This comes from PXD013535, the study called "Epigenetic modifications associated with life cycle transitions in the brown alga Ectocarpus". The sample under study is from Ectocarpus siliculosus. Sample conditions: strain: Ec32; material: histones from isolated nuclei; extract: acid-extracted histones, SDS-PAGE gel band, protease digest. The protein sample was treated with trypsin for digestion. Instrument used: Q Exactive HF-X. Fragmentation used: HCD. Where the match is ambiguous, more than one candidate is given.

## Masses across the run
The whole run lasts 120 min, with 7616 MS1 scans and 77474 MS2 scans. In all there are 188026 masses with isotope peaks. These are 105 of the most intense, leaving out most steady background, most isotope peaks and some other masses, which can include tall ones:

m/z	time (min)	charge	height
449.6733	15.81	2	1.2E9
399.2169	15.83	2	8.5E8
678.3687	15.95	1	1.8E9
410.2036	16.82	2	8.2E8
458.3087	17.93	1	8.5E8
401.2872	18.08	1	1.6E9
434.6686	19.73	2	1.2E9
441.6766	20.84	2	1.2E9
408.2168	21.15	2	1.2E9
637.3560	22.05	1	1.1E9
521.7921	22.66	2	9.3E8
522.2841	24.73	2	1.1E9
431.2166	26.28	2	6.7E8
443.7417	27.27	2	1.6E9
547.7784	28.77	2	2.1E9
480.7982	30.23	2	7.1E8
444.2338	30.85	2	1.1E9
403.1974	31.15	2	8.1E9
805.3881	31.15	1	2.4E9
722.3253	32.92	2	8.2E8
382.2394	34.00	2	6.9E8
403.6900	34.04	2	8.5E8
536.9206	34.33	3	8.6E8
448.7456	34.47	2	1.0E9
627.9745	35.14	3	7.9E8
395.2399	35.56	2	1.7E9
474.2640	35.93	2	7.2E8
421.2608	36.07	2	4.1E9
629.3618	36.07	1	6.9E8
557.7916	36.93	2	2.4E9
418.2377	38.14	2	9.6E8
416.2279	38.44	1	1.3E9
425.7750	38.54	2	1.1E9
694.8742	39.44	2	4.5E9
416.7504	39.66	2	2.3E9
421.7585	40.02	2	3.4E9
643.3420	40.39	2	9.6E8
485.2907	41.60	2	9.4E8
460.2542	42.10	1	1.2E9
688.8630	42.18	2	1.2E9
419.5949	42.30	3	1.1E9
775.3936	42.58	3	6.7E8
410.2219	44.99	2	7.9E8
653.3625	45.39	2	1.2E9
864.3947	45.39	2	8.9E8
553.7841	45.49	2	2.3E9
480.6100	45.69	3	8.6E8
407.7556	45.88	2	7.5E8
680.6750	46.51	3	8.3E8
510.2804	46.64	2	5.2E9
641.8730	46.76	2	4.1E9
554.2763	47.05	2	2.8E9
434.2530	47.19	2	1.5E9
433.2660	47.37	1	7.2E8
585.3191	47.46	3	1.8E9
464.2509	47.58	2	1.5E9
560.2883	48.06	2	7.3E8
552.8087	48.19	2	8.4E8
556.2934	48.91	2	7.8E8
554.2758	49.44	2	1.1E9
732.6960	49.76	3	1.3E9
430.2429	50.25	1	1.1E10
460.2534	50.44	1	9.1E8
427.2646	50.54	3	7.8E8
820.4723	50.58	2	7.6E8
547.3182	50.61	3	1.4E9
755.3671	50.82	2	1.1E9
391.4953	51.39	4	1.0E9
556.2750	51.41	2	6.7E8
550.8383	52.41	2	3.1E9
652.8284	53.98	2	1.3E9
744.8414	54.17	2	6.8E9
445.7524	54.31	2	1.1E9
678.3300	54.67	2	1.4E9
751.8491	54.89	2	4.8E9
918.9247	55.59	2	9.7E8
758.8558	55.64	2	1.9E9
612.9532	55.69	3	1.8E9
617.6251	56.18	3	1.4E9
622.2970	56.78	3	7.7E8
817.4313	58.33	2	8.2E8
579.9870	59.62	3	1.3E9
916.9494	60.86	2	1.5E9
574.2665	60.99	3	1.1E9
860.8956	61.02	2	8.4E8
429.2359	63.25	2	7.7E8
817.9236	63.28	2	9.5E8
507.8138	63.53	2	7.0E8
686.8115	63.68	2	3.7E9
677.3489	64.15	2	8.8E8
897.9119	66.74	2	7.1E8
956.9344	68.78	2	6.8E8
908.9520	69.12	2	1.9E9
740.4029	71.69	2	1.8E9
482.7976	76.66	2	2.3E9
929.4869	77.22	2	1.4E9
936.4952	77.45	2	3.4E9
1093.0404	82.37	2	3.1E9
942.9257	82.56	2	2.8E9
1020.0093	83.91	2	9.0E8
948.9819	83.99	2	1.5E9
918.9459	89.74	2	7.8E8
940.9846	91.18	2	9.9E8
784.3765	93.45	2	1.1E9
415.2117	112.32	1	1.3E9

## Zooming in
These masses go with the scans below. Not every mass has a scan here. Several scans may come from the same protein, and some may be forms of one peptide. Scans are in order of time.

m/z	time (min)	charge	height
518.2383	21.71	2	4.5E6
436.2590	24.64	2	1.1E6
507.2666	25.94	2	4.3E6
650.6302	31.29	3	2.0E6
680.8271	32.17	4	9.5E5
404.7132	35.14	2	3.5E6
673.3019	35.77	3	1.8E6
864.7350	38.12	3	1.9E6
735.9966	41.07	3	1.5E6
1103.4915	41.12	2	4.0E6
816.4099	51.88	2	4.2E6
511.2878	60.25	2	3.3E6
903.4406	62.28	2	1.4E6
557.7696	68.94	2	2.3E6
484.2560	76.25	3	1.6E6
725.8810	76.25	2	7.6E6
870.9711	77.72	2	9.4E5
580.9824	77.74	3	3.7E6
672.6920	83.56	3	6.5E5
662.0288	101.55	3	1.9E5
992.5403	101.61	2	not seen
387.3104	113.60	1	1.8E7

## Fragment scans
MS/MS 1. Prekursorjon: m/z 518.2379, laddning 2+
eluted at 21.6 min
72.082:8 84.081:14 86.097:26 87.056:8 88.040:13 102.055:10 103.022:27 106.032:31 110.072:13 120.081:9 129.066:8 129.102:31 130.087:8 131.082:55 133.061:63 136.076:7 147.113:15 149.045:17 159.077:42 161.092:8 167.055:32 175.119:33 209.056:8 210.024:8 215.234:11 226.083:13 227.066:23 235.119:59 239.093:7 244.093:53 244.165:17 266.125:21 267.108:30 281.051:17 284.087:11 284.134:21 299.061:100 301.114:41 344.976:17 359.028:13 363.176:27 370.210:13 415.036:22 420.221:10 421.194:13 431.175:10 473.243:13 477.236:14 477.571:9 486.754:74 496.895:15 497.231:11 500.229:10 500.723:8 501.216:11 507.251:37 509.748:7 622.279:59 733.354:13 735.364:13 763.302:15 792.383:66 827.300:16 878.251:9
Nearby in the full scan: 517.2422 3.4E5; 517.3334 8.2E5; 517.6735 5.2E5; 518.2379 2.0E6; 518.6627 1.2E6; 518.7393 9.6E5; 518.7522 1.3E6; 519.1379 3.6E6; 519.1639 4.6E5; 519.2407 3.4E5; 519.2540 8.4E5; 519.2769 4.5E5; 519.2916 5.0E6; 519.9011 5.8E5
Fragment annotation:
792.383 y8
622.279 y6
244.093 b2
301.114 b3
507.251 y5
175.119 y1
86.097 imm(L/I)
227.066 b2-NH3
88.040 a1
226.083 b2-H2O
735.364 y7
284.087 b3-NH3
420.221 y4
Possible sequences:
1) DQGIDSGTSR [very likely, 95%]
From: Uncharacterized protein (Esi_0079_0022, D7G6Q8)

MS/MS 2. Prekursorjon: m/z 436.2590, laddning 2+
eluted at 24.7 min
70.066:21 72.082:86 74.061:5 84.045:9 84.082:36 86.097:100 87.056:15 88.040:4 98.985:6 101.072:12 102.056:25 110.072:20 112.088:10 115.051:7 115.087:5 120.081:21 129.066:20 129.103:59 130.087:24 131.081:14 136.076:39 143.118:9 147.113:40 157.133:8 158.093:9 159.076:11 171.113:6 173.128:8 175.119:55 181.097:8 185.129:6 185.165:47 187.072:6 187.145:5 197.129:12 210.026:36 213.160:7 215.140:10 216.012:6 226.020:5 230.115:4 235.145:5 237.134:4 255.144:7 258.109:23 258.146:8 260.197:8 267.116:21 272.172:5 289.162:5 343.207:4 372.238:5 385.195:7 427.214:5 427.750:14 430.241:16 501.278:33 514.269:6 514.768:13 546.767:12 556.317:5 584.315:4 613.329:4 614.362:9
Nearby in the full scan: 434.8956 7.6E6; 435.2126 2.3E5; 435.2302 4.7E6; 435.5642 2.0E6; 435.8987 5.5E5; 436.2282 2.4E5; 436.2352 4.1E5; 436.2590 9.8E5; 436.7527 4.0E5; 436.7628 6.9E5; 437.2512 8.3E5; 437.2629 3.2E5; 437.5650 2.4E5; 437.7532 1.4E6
Fragment annotation: no ion series assigned
Possible sequences: no confident match

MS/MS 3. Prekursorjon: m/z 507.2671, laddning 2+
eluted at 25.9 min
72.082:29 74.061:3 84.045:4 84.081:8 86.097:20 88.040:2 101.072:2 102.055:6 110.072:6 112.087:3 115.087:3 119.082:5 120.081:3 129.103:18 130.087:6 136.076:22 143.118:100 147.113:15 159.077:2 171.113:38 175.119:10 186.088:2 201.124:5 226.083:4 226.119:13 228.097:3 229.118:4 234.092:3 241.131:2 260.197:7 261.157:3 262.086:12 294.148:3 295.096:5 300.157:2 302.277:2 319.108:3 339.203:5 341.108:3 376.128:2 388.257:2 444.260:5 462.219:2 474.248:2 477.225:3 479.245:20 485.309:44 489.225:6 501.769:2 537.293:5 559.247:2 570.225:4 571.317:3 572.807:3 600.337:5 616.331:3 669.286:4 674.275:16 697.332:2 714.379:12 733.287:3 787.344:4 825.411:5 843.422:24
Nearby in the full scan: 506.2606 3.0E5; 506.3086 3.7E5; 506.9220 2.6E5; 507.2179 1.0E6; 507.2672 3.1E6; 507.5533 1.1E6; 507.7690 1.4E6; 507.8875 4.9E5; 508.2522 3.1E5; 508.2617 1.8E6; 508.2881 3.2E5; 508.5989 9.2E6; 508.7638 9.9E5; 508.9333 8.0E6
Fragment annotation:
143.118 a2
485.309 y4
171.113 b2
72.082 imm(V)
843.422 y7
86.097 imm(L/I)
129.103 y1-H2O
147.113 y1
226.119 int(PQ)
714.379 y6
84.081 imm(K-NH3)
260.197 y2
102.055 imm(E)
130.087 y1-NH3
201.124 int(VE-CO)
339.203 int(PQL)
600.337 y5
825.411 y7-H2O
84.045 imm(E-H2O)
229.118 int(VE)
388.257 y3
300.157 b3
101.072 imm(Q)
88.040 imm(D)
Possible sequences:
1) AVENDPQLK [near certain, 99%]
From: Uncharacterized protein (Esi_0079_0022, D7G6Q8)

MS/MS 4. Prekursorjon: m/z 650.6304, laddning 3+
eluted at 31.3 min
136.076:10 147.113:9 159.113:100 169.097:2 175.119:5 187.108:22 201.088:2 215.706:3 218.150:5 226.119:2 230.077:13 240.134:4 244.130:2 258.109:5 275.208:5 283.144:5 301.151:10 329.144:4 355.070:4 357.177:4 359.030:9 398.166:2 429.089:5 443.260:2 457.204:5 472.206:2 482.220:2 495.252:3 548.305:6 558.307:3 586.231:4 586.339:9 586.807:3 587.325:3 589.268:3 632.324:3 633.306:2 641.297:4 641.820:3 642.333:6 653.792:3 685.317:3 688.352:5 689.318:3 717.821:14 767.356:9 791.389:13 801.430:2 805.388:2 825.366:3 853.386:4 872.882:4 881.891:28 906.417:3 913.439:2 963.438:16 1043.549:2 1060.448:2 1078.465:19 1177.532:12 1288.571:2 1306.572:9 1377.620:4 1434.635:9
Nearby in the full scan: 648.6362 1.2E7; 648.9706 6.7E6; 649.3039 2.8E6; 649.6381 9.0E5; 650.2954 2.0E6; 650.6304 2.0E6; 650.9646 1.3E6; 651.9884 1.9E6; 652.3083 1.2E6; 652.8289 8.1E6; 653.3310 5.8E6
Fragment annotation:
159.113 a2
881.891 y19++
187.108 b2
1078.465 y11
963.438 y10
717.821 y15++
791.389 y8
230.077 int(GGD)
1177.532 y12
301.151 b4
1306.572 y13
1434.635 y15
147.113 y1
767.356 y16++
548.305 y5
275.208 y2
258.109 int(GAE)
283.144 b4-H2O
329.144 int(VGGD)
853.386 y18++
1377.620 y14
357.177 int(VGAE)
872.882 y19-H2O++
589.268 y12++
653.792 y13++
906.417 y9
169.097 b2-H2O
482.220 y10++
244.130 b3
226.119 b3-H2O
398.166 b5-H2O
201.088 int(AE)
1288.571 y13-H2O
1060.448 y11-H2O
Possible sequences:
1) SVGGDVGAEVDGDGGEGSEKK at M+1 [near certain, 99%]
From: Nop domain-containing protein (Esi_0333_0005, D7FXU6)

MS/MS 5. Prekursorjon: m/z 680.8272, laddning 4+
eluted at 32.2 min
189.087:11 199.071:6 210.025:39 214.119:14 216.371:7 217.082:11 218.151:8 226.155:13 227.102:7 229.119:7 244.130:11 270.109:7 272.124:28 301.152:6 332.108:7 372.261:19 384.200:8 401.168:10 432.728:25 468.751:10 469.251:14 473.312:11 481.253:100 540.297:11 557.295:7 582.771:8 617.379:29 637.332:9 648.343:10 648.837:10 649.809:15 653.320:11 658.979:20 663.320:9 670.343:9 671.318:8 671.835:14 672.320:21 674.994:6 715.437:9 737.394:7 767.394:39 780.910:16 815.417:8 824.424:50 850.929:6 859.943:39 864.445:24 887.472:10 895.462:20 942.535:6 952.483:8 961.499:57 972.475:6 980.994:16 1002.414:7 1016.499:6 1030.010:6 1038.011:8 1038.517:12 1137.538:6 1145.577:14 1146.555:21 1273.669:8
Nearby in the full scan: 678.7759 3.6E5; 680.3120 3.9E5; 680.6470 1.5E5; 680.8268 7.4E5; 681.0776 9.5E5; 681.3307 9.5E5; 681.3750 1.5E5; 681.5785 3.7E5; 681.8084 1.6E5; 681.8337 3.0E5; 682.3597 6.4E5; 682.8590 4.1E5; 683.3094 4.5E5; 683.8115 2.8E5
Fragment annotation:
824.424 y15++
859.943 y16++
895.462 y17++
372.261 y3
980.994 y19++
780.910 y14++
1145.577 y10
214.119 b3
1038.517 y20++ iso1
473.312 y4
887.472 y8
715.437 y6
637.332 y11++
1273.669 y11
1038.011 y20++
952.483 y18++
815.417 y15-H2O++
332.108 int(SED)
737.394 y13++
1002.414 b11
1137.538 y22-NH3++
301.152 b4
972.475 y19-NH3++
850.929 y16-H2O++
Possible sequences:
1) AAASEDTNGNAASSTVKEEGDLETPKK [near certain, 99%]
From: Nop domain-containing protein (Esi_0333_0005, D7FXU6)

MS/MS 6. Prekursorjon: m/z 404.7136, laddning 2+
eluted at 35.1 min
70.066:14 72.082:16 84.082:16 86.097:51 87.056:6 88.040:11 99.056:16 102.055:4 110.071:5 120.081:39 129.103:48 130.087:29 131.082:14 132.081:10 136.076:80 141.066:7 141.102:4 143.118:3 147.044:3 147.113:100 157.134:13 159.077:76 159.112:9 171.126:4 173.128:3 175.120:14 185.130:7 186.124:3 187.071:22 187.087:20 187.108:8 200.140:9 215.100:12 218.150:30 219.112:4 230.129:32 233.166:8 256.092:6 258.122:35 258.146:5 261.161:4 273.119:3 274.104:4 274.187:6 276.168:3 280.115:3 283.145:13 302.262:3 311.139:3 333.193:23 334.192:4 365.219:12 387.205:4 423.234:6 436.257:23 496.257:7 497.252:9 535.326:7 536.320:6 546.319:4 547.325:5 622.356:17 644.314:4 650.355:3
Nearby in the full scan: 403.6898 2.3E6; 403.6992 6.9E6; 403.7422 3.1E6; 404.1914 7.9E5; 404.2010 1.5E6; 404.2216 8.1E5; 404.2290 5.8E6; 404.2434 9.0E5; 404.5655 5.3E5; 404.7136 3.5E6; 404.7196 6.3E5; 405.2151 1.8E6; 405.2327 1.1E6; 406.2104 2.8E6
Fragment annotation:
147.113 y1
159.077 a2
129.103 y1-H2O
120.081 imm(F)
218.150 y2
130.087 y1-NH3
436.257 y4
187.071 b2
622.356 y6
84.082 imm(K-NH3)
72.082 imm(V)
365.219 y3
88.040 a1
159.112 int(SV-CO)
200.140 y2-H2O
187.108 int(SV)
535.326 y5
256.092 b3-H2O
258.146 int(ASV)
219.112 int(AF)
274.104 b3
Possible sequences:
1) DASVAFAK [near certain, 99%]
From: Uncharacterized protein (Esi_0079_0022, D7G6Q8)

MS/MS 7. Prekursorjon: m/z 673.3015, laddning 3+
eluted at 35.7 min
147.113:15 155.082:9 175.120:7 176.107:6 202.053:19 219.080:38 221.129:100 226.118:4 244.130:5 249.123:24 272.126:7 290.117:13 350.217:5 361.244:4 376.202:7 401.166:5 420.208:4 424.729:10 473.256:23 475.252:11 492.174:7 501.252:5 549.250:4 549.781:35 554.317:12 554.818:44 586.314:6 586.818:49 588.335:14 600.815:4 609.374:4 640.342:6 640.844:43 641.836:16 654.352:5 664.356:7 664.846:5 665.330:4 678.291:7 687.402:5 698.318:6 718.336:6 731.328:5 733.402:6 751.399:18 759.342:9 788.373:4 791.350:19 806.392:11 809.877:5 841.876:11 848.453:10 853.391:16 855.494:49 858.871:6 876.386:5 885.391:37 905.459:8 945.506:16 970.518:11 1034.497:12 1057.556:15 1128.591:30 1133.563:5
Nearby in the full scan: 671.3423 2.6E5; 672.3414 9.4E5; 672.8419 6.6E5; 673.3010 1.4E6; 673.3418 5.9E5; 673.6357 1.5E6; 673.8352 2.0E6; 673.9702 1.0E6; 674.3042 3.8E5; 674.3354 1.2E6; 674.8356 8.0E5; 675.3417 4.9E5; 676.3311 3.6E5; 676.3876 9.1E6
Fragment annotation:
221.129 a2
885.391 y16++
249.123 b2
791.350 y14++
853.391 y16-CH4SO++
147.113 y1
1034.497 y9
841.876 y15++
806.392 y7
905.459 y8
678.291 y6
698.318 y12++
1133.563 y10
876.386 y16-H2O++
809.877 y15-CH4SO++
420.208 y4
549.250 y5
788.373 y7-H2O
Possible sequences:
1) TFSTGEDM[Oxidation]VEVKEEGSEK [near certain, 99%]
From: Nop domain-containing protein (Esi_0333_0005, D7FXU6)

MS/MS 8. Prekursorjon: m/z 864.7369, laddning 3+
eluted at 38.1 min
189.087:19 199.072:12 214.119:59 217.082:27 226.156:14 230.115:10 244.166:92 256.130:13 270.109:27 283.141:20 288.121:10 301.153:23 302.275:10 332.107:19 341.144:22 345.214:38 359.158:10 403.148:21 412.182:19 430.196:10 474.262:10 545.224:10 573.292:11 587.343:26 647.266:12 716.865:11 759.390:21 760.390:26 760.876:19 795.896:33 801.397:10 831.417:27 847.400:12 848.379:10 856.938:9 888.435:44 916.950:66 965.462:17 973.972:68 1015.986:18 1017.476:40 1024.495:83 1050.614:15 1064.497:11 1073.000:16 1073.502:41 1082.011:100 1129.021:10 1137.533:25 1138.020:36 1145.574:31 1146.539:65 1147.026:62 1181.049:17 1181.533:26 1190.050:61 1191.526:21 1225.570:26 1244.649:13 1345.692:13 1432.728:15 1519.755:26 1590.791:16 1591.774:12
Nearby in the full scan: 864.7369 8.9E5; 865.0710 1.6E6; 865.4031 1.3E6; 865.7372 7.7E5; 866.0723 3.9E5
Compared with scan 5, the neutral mass is about 128.09 Da lighter. The peaks in common include that scan's b3 and b4. Shifted by that mass: that scan's y3 to 244.166 (y2 here), y4 to 345.214 (y3 here), y6 to 587.343 (y5 here), y8 to 759.390 (y7 here), y10 to 1017.476 (y9 here).
Fragment annotation:
1082.011 y21++
244.166 y2
1024.495 y20++
973.972 y19++
916.950 y18++
1146.539 y22++
1190.050 y23++
214.119 b3
888.435 y8
1073.502 y21-NH3++
1017.476 y9
345.214 y3
1138.020 y22-NH3++
795.896 y15++
1145.574 y10
270.109 int(ASE-H2O)
831.417 y16++
217.082 int(SE)
1225.570 y24++
1181.533 y23-NH3++
1519.755 y14
760.390 y14++
587.343 y5
1137.533 y22-H2O++
301.153 b4
759.390 y7
403.148 int(ASED)
283.141 b4-H2O
189.087 int(ST)
412.182 b5-H2O
1015.986 y20-NH3++
965.462 y19-NH3++
1181.049 y23-H2O++
1590.791 y15
1073.000 y21-H2O++
1432.728 y13
226.156 y2-H2O
1244.649 y11
1345.692 y12
199.072 int(SE-H2O)
716.865 y13++
573.292 y10++
230.115 int(AAS)
288.121 int(ASE)
359.158 int(AASE)
545.224 b6
430.196 b5
474.262 y4
Possible sequences:
1) AAASEDTNGNAASSTVKEEGDLETPK [near certain, 99%]
From: Nop domain-containing protein (Esi_0333_0005, D7FXU6)

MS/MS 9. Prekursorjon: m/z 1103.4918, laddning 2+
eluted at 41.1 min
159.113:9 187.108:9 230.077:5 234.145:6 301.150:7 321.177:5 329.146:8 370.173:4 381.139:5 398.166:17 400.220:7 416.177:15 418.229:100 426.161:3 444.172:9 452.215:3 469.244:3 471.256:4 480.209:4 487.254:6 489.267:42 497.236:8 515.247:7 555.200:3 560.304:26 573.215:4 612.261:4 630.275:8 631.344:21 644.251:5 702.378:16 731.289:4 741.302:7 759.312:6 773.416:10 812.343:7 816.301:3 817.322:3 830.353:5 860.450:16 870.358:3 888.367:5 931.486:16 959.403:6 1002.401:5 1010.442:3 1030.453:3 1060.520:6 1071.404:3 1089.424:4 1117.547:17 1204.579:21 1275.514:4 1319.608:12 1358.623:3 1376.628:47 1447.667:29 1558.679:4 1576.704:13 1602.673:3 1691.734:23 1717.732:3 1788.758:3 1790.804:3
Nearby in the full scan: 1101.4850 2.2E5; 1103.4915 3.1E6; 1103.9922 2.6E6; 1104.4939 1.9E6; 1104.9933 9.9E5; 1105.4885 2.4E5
Fragment annotation:
418.229 y4
1376.628 y16
489.267 y5
1447.667 y17
560.304 y6
1691.734 y19
1204.579 y14
631.344 y7
398.166 b5-H2O
1117.547 y13
931.486 y11
702.378 y8
860.450 y10
416.177 b5
1576.704 y18
1319.608 y15
773.416 y9
159.113 a2
187.108 b2
329.146 int(VGGD)
497.236 b6-H2O
630.275 b7
812.343 b9-H2O
741.302 b8-H2O
400.220 y4-H2O
515.247 b6
301.150 b4
234.145 y2
487.254 a6
759.312 b8
1060.520 y12
830.353 b9
321.177 y3
1002.401 b11
230.077 int(GGD)
471.256 y5-H2O
1089.424 b12
612.261 b7-H2O
1790.804 y20
1788.758 b21
1010.442 y23++
1358.623 y16-H2O
Possible sequences:
1) SVGGDVDEAGDSGEASAAAAAPSSK [near certain, 99%]
From: Nop domain-containing protein (Esi_0333_0005, D7FXU6)

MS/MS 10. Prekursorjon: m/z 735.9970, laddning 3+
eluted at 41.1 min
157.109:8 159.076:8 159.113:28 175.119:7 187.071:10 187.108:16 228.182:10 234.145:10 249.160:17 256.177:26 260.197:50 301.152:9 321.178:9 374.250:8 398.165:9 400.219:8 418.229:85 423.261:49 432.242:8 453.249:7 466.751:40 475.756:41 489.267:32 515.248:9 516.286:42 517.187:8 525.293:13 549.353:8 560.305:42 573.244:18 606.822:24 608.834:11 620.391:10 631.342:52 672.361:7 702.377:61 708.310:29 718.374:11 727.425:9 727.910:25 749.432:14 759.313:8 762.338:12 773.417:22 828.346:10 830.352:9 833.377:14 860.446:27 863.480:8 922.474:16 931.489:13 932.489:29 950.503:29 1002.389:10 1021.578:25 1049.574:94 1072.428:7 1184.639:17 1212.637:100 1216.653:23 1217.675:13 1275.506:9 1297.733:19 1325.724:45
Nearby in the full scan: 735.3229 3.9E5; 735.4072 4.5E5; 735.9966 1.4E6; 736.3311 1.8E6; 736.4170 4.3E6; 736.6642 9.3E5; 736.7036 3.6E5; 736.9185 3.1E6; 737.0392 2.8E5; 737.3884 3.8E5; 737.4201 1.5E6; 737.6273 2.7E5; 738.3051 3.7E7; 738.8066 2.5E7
The same neutral mass as scan 9, in a different charge state and at about the same time. The peaks in common include scan 9's y4, y5, y6, y7, y8, y9, y10 and y11.
Fragment annotation:
418.229 y4
702.377 y8
631.342 y7
560.305 y6
489.267 y5
159.113 a2
860.446 y10
773.417 y9
187.108 b2
931.489 y11
234.145 y2
830.352 b9
1275.506 b14
321.178 y3
398.165 b5-H2O
301.152 b4
515.248 b6
400.219 y4-H2O
759.313 b8
Possible sequences:
1) SVGGDVDEAGDSGEASAAAAAPSSK [near certain, 99%]
From: Nop domain-containing protein (Esi_0333_0005, D7FXU6)
Probable second peptide in the scan: RVPPVAENSVYIK (2+), giving b2 256.177, y2 260.197, y3 423.261, b5 549.353, b6 620.391, b7 749.432, b9 950.503, b10 1049.574, b11 1212.637, y11 1216.653, b12 1325.724

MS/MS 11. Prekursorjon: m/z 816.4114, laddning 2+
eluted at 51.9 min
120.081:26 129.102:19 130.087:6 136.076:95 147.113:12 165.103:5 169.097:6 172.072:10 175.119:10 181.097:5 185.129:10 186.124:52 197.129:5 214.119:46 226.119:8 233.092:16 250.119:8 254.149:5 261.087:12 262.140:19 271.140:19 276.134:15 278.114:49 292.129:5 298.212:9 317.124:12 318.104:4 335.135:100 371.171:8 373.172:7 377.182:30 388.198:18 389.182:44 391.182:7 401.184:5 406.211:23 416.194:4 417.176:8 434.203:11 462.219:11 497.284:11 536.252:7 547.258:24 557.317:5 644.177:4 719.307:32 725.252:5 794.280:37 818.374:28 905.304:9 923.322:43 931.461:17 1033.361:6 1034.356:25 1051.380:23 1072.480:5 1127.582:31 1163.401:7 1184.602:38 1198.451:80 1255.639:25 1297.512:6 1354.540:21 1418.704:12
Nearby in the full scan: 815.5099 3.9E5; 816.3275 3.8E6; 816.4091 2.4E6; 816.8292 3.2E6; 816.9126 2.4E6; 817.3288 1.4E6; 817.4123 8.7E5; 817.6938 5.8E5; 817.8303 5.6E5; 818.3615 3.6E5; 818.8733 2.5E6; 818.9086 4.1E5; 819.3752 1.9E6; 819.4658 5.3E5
Fragment annotation:
136.076 imm(Y)
186.124 a2
214.119 b2
389.182 int(YAGP)
1184.602 y12
719.307 y7
1127.582 y11
377.182 b3
818.374 y8
1255.639 y13
547.258 y5
931.461 y9
1418.704 y14
175.119 y1
226.119 int(AGP)
292.129 int(YAG)
254.149 int(GPV)
Possible sequences:
1) NVYAGPVIVGDGNSNR [near certain, 99%]
From: Uncharacterized protein (Esi_0079_0022, D7G6Q8)

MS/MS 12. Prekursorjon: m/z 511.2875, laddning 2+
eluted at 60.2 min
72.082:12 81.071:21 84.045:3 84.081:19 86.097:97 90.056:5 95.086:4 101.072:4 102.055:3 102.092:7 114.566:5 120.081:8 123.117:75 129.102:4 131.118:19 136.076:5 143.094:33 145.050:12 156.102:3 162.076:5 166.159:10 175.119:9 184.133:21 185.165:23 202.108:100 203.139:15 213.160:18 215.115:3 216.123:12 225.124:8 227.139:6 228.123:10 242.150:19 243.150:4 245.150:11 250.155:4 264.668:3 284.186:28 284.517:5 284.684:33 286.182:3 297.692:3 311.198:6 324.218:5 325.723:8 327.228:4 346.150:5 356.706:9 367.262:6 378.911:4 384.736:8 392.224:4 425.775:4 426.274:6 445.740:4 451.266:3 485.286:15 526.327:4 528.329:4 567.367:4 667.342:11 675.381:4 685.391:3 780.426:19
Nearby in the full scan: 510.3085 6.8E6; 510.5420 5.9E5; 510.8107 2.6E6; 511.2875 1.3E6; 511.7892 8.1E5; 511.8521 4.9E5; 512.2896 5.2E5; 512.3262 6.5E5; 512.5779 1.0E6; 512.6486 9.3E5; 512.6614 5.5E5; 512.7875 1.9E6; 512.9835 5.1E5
Fragment annotation:
86.097 imm(L/I)
242.150 b2
780.426 y6
667.342 y5
175.119 y1
225.124 b2-NH3
136.076 imm(Y)
101.072 imm(Q)
445.740 y7-H2O++
451.266 y3
102.055 imm(E)
84.045 imm(E-H2O)
Possible sequences:
1) LQLSEYLR [near certain, 98%]
From: Nop domain-containing protein (Esi_0333_0005, D7FXU6)

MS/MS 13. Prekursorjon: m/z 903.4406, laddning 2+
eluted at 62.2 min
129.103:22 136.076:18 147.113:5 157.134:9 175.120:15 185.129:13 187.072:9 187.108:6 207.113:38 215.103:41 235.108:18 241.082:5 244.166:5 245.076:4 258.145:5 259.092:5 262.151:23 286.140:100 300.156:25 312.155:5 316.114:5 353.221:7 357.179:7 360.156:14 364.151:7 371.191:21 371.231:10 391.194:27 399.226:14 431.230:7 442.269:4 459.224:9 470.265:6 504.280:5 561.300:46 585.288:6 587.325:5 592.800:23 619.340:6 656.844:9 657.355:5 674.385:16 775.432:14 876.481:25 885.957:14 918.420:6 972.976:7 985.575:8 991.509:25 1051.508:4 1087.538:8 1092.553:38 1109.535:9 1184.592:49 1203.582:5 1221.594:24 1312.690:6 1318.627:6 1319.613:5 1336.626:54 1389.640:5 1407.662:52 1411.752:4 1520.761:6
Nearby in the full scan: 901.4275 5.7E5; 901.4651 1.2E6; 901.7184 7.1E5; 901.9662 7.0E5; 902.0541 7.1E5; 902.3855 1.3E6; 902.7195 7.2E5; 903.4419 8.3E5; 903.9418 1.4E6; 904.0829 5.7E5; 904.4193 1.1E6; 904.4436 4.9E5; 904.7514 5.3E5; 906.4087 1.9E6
Fragment annotation:
286.140 b3
1336.626 y12
1407.662 y13
561.300 y5
215.103 b2
1092.553 y10
391.194 y3
876.481 y8
300.156 int(DAL)
991.509 y9
1221.594 y11
262.151 y2
371.191 int(DALA)
674.385 y6
175.120 y1
775.432 y7
399.226 b4
185.129 int(AL)
371.231 a4
157.134 int(AL-CO)
187.072 int(DA)
470.265 b5
1318.627 y12-H2O
187.108 a2
585.288 b6
1389.640 y13-H2O
316.114 int(ADE)
258.145 a3
657.355 y6-NH3
1203.582 y11-H2O
504.280 y4
442.269 a5
245.076 int(DE)
Possible sequences:
1) VDALADETDTTIGIESR [near certain, 99%]
From: Nop domain-containing protein (Esi_0333_0005, D7FXU6)

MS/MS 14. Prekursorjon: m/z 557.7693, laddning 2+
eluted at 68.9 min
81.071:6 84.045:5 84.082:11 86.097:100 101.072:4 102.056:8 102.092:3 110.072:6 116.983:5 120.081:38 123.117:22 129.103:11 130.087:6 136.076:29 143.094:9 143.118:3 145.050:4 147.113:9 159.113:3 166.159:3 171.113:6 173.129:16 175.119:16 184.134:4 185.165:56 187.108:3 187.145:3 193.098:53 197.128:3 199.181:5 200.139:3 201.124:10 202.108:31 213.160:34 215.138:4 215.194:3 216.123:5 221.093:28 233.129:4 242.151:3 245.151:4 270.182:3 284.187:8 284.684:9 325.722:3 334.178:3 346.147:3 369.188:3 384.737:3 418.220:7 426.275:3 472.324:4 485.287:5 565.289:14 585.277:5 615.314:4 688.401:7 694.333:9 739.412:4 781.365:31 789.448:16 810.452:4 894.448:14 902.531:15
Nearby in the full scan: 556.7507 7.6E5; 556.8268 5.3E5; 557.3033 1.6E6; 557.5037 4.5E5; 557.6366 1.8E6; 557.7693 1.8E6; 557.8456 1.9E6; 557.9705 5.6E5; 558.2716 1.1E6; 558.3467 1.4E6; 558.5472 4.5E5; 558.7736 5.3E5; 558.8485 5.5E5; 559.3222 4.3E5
Fragment annotation:
86.097 imm(L/I)
193.098 a2
120.081 imm(F)
781.365 y6
136.076 imm(Y)
221.093 b2
175.119 y1
173.129 int(LS-CO)
894.448 y7
565.289 y4
201.124 int(LS)
694.333 y5
102.056 imm(E)
418.220 y3
84.045 imm(E-H2O)
334.178 b3
Possible sequences:
1) GYLSEFGWR [near certain, 99%]
From: Uncharacterized protein (Esi_0079_0022, D7G6Q8)
Probable second peptide in the scan: VLITTDLLAR (2+), giving b2 213.160, y4 472.324, y6 688.401, y7 789.448, y8 902.531

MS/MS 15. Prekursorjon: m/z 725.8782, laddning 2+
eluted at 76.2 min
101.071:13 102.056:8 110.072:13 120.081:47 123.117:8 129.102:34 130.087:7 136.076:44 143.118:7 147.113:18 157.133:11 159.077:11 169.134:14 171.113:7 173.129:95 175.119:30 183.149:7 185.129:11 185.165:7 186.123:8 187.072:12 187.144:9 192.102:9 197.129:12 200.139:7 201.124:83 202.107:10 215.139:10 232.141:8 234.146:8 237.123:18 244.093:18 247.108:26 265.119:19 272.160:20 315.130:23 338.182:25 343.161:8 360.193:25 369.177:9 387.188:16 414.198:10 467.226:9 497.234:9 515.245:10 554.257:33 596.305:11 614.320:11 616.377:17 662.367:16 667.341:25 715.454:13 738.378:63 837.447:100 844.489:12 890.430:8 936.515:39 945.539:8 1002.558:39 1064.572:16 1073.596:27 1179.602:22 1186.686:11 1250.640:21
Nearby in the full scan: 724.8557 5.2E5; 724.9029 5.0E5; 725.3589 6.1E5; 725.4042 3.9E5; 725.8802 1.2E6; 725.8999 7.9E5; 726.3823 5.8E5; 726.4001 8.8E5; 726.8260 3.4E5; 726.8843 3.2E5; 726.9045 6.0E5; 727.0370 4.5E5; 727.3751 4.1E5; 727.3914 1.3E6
Fragment annotation:
837.447 y7
173.129 a2
201.124 b2
738.378 y6
136.076 imm(Y)
936.515 y8
554.257 y4
175.119 y1
667.341 y5
338.182 y2
315.130 int(ADQ)
1179.602 y10
1250.640 y11
272.160 b3
244.093 int(DQ)
1064.572 y9
387.188 b4
101.071 imm(Q)
187.072 int(AD)
185.129 int(LA)
159.077 int(AD-CO)
614.320 b6
596.305 b6-H2O
157.133 int(LA-CO)
414.198 int(ADQV)
515.245 b5
369.177 b4-H2O
467.226 y3
497.234 b5-H2O
343.161 int(DQV)
102.056 imm(E)
171.113 int(VA)
143.118 int(VA-CO)
Possible sequences:
1) SLADQVVALSEYR [near certain, 99%]
From: Nop domain-containing protein (Esi_0333_0005, D7FXU6)
Probable second peptide in the scan: YTLAGTEVSALLGR (2+), giving y2 232.141, b2 265.119, y6 616.377, y8 844.489, y9 945.539, y10 1002.558, y11 1073.596, y12 1186.686

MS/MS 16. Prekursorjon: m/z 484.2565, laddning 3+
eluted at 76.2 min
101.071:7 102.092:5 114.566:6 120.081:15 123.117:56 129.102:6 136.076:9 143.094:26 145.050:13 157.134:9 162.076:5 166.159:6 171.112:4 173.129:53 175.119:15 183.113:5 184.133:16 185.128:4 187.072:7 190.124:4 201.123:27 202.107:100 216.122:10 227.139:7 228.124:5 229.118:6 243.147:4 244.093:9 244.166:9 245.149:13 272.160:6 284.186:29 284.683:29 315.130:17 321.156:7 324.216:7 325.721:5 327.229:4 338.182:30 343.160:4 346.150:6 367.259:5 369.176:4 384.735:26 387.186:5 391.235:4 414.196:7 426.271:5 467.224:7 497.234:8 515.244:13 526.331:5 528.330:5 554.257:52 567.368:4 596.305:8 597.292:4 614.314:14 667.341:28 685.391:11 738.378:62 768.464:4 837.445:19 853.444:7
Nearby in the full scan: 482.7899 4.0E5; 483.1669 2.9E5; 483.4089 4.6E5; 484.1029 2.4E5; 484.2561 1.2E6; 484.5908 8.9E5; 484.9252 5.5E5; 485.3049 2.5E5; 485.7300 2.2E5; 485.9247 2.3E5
Same neutral mass as scan 15, in a different charge state and at about the same time. Recurring here: scan 15's b6, y1, y2, y3, y4, y5, y6 and y7.
Fragment annotation:
738.378 y6
173.129 a2
554.257 y4
338.182 y2
667.341 y5
201.123 b2
837.445 y7
315.130 int(ADQ)
175.119 y1
614.314 b6
515.244 b5
244.166 a3
244.093 int(DQ)
157.134 int(LA-CO)
136.076 imm(Y)
596.305 b6-H2O
497.234 b5-H2O
467.224 y3
414.196 int(ADQV)
101.071 imm(Q)
321.156 y2-NH3
187.072 int(AD)
272.160 b3
183.113 b2-H2O
387.186 b4
171.112 int(VA)
597.292 b6-NH3
343.160 int(DQV)
185.128 int(LA)
369.176 b4-H2O
Possible sequences:
1) SLADQVVALSEYR [near certain, 99%]
From: Nop domain-containing protein (Esi_0333_0005, D7FXU6)

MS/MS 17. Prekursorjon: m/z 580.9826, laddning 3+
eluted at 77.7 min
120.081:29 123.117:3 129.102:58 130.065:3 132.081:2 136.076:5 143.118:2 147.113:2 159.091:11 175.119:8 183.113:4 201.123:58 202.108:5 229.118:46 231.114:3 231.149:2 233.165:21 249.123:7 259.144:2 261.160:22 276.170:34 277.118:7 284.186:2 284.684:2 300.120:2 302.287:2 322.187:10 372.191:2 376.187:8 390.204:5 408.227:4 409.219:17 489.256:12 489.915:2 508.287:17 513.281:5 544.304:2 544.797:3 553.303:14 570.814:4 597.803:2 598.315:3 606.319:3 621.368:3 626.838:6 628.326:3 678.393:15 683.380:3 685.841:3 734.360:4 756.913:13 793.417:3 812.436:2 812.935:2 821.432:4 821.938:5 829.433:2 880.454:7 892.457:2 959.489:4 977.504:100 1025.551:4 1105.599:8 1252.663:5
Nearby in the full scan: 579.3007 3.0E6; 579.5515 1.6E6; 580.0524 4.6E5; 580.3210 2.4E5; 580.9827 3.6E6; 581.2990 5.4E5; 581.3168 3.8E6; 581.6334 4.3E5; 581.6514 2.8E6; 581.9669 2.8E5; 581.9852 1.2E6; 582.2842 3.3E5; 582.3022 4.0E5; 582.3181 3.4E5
Fragment annotation:
977.504 y9
201.123 a2
229.118 b2
276.170 int(FK)
120.081 imm(F)
261.160 int(FL)
233.165 int(FL-CO)
508.287 y4
409.219 y3
678.393 y6
553.303 y10++
756.913 y13++
489.256 y9++
322.187 y2
376.187 b3
1105.599 y10
175.119 y1
277.118 int(EF)
249.123 int(EF-CO)
880.454 y8
626.838 y11++
1252.663 y11
821.938 y14++ iso1
390.204 int(EFL)
821.432 y14++
959.489 y9-H2O
408.227 int(FLF)
683.380 y12++
793.417 y7
621.368 y5
372.191 int(EFL-H2O)
300.120 int(PSD)
812.935 y14-H2O++ iso1
812.436 y14-H2O++
Possible sequences:
1) VEFLFKPSDGLVSFR [near certain, 99%]
From: Uncharacterized protein (Esi_0079_0022, D7G6Q8)

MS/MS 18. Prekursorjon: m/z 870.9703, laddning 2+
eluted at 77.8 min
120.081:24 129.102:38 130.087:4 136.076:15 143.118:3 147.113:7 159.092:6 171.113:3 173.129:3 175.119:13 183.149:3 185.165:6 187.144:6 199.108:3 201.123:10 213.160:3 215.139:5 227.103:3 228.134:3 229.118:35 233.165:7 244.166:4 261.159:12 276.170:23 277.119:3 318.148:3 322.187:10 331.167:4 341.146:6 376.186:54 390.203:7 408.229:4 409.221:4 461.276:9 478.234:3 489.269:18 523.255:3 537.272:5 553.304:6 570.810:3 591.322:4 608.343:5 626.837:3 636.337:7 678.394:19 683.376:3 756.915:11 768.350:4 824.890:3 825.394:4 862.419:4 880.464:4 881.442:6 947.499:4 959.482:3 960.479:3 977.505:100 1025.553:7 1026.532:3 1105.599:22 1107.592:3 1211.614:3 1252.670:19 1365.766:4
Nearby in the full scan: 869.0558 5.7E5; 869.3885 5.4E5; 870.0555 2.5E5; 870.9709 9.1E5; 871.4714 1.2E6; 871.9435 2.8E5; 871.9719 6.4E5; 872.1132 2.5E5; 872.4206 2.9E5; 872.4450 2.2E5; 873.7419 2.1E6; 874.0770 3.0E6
The same neutral mass as scan 17, at another charge and at about the same time. Recurring here: that scan's y6, y9, y10, y10++, y11, y11++, y12++ and y13++.
Fragment annotation:
977.505 y9
376.186 b3
229.118 b2
120.081 imm(F)
276.170 int(FK)
1105.599 y10
678.394 y6
1252.670 y11
489.269 b4
175.119 y1
261.159 int(FL)
756.915 y13++
322.187 y2
201.123 a2
461.276 a4
233.165 int(FL-CO)
390.203 int(EFL)
636.337 b5
553.304 y10++
185.165 int(LV-CO)
537.272 int(EFLF)
608.343 a5
409.221 y3
408.229 int(FLF)
213.160 int(LV)
683.376 y12++
960.479 y9-NH3
277.119 int(EF)
171.113 int(GL)
143.118 int(GL-CO)
626.837 y11++
Possible sequences:
1) VEFLFKPSDGLVSFR [near certain, 99%]
From: Uncharacterized protein (Esi_0079_0022, D7G6Q8)

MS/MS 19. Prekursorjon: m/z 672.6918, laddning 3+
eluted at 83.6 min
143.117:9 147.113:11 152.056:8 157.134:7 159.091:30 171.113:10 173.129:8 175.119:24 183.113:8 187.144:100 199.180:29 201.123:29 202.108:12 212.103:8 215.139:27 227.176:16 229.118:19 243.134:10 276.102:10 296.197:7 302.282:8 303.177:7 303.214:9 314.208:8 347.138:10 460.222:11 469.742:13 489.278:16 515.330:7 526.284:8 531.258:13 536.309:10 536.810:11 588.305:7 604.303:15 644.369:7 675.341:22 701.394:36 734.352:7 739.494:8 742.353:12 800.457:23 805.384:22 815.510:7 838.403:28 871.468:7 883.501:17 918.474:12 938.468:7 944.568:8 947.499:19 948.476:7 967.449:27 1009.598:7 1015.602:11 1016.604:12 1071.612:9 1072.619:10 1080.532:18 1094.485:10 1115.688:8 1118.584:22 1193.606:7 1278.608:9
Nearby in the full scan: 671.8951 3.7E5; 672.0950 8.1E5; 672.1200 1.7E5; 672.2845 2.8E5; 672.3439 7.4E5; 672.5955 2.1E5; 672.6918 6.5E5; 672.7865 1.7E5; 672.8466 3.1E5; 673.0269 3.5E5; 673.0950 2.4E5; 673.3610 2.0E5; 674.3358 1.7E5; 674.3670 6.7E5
Fragment annotation:
701.394 y7
175.119 y1
800.457 y8
947.499 y9
883.501 y9-CH4SO
531.258 b5
742.353 b7
460.222 b4
347.138 b3
276.102 b2
212.103 b2-CH4SO
303.177 y3
644.369 y6
515.330 y5
938.468 b9-H2O
Possible sequences:
1) M[Oxidation]QAIAPNLTIM[Oxidation]VGELVGAR [near certain, 99%]
From: Nop domain-containing protein (Esi_0333_0005, D7FXU6)

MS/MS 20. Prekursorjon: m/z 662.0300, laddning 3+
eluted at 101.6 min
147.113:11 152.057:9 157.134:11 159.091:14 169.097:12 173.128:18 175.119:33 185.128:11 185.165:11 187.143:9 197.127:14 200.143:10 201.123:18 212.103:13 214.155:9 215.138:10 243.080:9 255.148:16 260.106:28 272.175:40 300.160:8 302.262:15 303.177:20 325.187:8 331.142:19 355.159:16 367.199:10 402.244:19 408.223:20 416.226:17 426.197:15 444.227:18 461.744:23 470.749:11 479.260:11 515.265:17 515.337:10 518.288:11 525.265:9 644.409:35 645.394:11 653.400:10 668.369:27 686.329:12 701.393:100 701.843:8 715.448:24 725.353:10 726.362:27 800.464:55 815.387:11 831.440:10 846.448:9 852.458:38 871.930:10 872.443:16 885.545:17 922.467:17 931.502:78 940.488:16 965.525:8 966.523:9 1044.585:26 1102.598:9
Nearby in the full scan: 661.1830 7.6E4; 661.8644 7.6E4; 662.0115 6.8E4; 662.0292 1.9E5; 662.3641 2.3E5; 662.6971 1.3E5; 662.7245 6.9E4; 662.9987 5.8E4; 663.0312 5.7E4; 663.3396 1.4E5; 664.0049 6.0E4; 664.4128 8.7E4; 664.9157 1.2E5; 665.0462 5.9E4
Against scan 19, this peptide measures about 31.99 Da lighter. Shared peaks include scan 19's y1, y3, y5, y7 and y8.
Fragment annotation:
701.393 y7
931.502 y9
800.464 y8
175.119 y1
260.106 b2
726.362 b7
1044.585 y10
303.177 y3
331.142 b3
402.244 y4
444.227 b4
515.265 b5
940.488 b9
197.127 int(LT-H2O)
212.103 int(PN)
169.097 int(AP)
157.134 int(AI-CO)
185.128 int(AI)
515.337 y5
215.138 int(LT)
243.080 b2-NH3
187.143 int(LT-CO)
325.187 int(PNL)
Possible sequences:
1) MQAIAPNLTIMVGELVGAR [near certain, 99%]
From: Nop domain-containing protein (Esi_0333_0005, D7FXU6)

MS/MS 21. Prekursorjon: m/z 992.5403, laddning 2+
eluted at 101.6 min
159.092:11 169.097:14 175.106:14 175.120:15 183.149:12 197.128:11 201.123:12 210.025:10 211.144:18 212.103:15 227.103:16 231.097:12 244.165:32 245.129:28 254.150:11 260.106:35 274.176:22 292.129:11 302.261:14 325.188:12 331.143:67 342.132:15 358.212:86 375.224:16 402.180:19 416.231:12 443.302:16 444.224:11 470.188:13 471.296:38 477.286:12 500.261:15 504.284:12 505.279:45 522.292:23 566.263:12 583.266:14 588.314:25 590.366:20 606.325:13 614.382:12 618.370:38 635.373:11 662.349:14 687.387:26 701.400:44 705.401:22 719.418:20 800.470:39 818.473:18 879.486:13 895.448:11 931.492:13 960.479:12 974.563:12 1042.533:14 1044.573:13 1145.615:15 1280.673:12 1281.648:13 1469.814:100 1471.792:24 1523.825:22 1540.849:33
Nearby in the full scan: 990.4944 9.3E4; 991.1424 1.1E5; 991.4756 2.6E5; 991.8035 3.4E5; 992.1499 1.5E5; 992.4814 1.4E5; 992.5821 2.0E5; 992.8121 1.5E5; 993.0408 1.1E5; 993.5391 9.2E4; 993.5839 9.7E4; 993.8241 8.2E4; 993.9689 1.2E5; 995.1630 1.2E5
The same neutral mass as scan 20, in a different charge state and at about the same time. Shared peaks include scan 20's b2, b3, b4, y1, y7, y8, y9 and y10.
Fragment annotation:
1469.814 y14
331.143 b3
701.400 y7
800.470 y8
260.106 b2
1540.849 y15
1523.825 y15-NH3
818.473 y16-H2O++
175.120 y1
1145.615 y11
931.492 y9
1044.573 y10
416.231 a4
325.188 int(PNL)
444.224 b4
Possible sequences:
1) MQAIAPNLTIMVGELVGAR [near certain, 99%]
From: Nop domain-containing protein (Esi_0333_0005, D7FXU6)

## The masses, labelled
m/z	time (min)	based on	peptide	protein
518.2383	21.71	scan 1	DQGIDSGTSR	Uncharacterized protein (D7G6Q8)
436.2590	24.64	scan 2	unlabelled	-
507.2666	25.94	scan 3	AVENDPQLK	Uncharacterized protein (D7G6Q8)
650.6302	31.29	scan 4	SVGGDVGAEVDGDGGEGSEKK at M+1	Nop domain-containing protein (D7FXU6)
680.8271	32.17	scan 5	AAASEDTNGNAASSTVKEEGDLETPKK	Nop domain-containing protein (D7FXU6)
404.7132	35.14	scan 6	DASVAFAK	Uncharacterized protein (D7G6Q8)
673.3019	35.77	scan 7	TFSTGEDM[Oxidation]VEVKEEGSEK	Nop domain-containing protein (D7FXU6)
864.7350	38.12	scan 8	AAASEDTNGNAASSTVKEEGDLETPK	Nop domain-containing protein (D7FXU6)
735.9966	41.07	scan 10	SVGGDVDEAGDSGEASAAAAAPSSK	Nop domain-containing protein (D7FXU6)
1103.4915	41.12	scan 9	SVGGDVDEAGDSGEASAAAAAPSSK	Nop domain-containing protein (D7FXU6)
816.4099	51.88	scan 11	NVYAGPVIVGDGNSNR	Uncharacterized protein (D7G6Q8)
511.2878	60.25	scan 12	LQLSEYLR	Nop domain-containing protein (D7FXU6)
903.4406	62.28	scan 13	VDALADETDTTIGIESR	Nop domain-containing protein (D7FXU6)
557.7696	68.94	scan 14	GYLSEFGWR	Uncharacterized protein (D7G6Q8)
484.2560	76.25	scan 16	SLADQVVALSEYR	Nop domain-containing protein (D7FXU6)
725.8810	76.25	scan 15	SLADQVVALSEYR	Nop domain-containing protein (D7FXU6)
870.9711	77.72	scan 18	VEFLFKPSDGLVSFR	Uncharacterized protein (D7G6Q8)
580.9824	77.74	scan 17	VEFLFKPSDGLVSFR	Uncharacterized protein (D7G6Q8)
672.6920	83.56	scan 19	M[Oxidation]QAIAPNLTIM[Oxidation]VGELVGAR	Nop domain-containing protein (D7FXU6)
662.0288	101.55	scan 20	MQAIAPNLTIMVGELVGAR	Nop domain-containing protein (D7FXU6)
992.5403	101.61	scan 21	MQAIAPNLTIMVGELVGAR	Nop domain-containing protein (D7FXU6)
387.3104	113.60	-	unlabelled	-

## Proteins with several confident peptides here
- Scans 1, 3, 6, 11, 14, 17 and 18: 6 peptides of Uncharacterized protein (Esi_0079_0022, D7G6Q8). These scans cover residues 118-125, 129-137, 164-178, 184-199, 222-231 and 234-242 of its 255 residues.
- Scans 4, 5, 7, 8, 9, 10, 12, 13, 15, 16, 19, 20 and 21: 9 peptides of Nop domain-containing protein (Esi_0333_0005, D7FXU6). These scans cover residues 259-279, 282-300, 375-391, 433-450, 465-491, 498-522 and 529-549 of its 559 residues.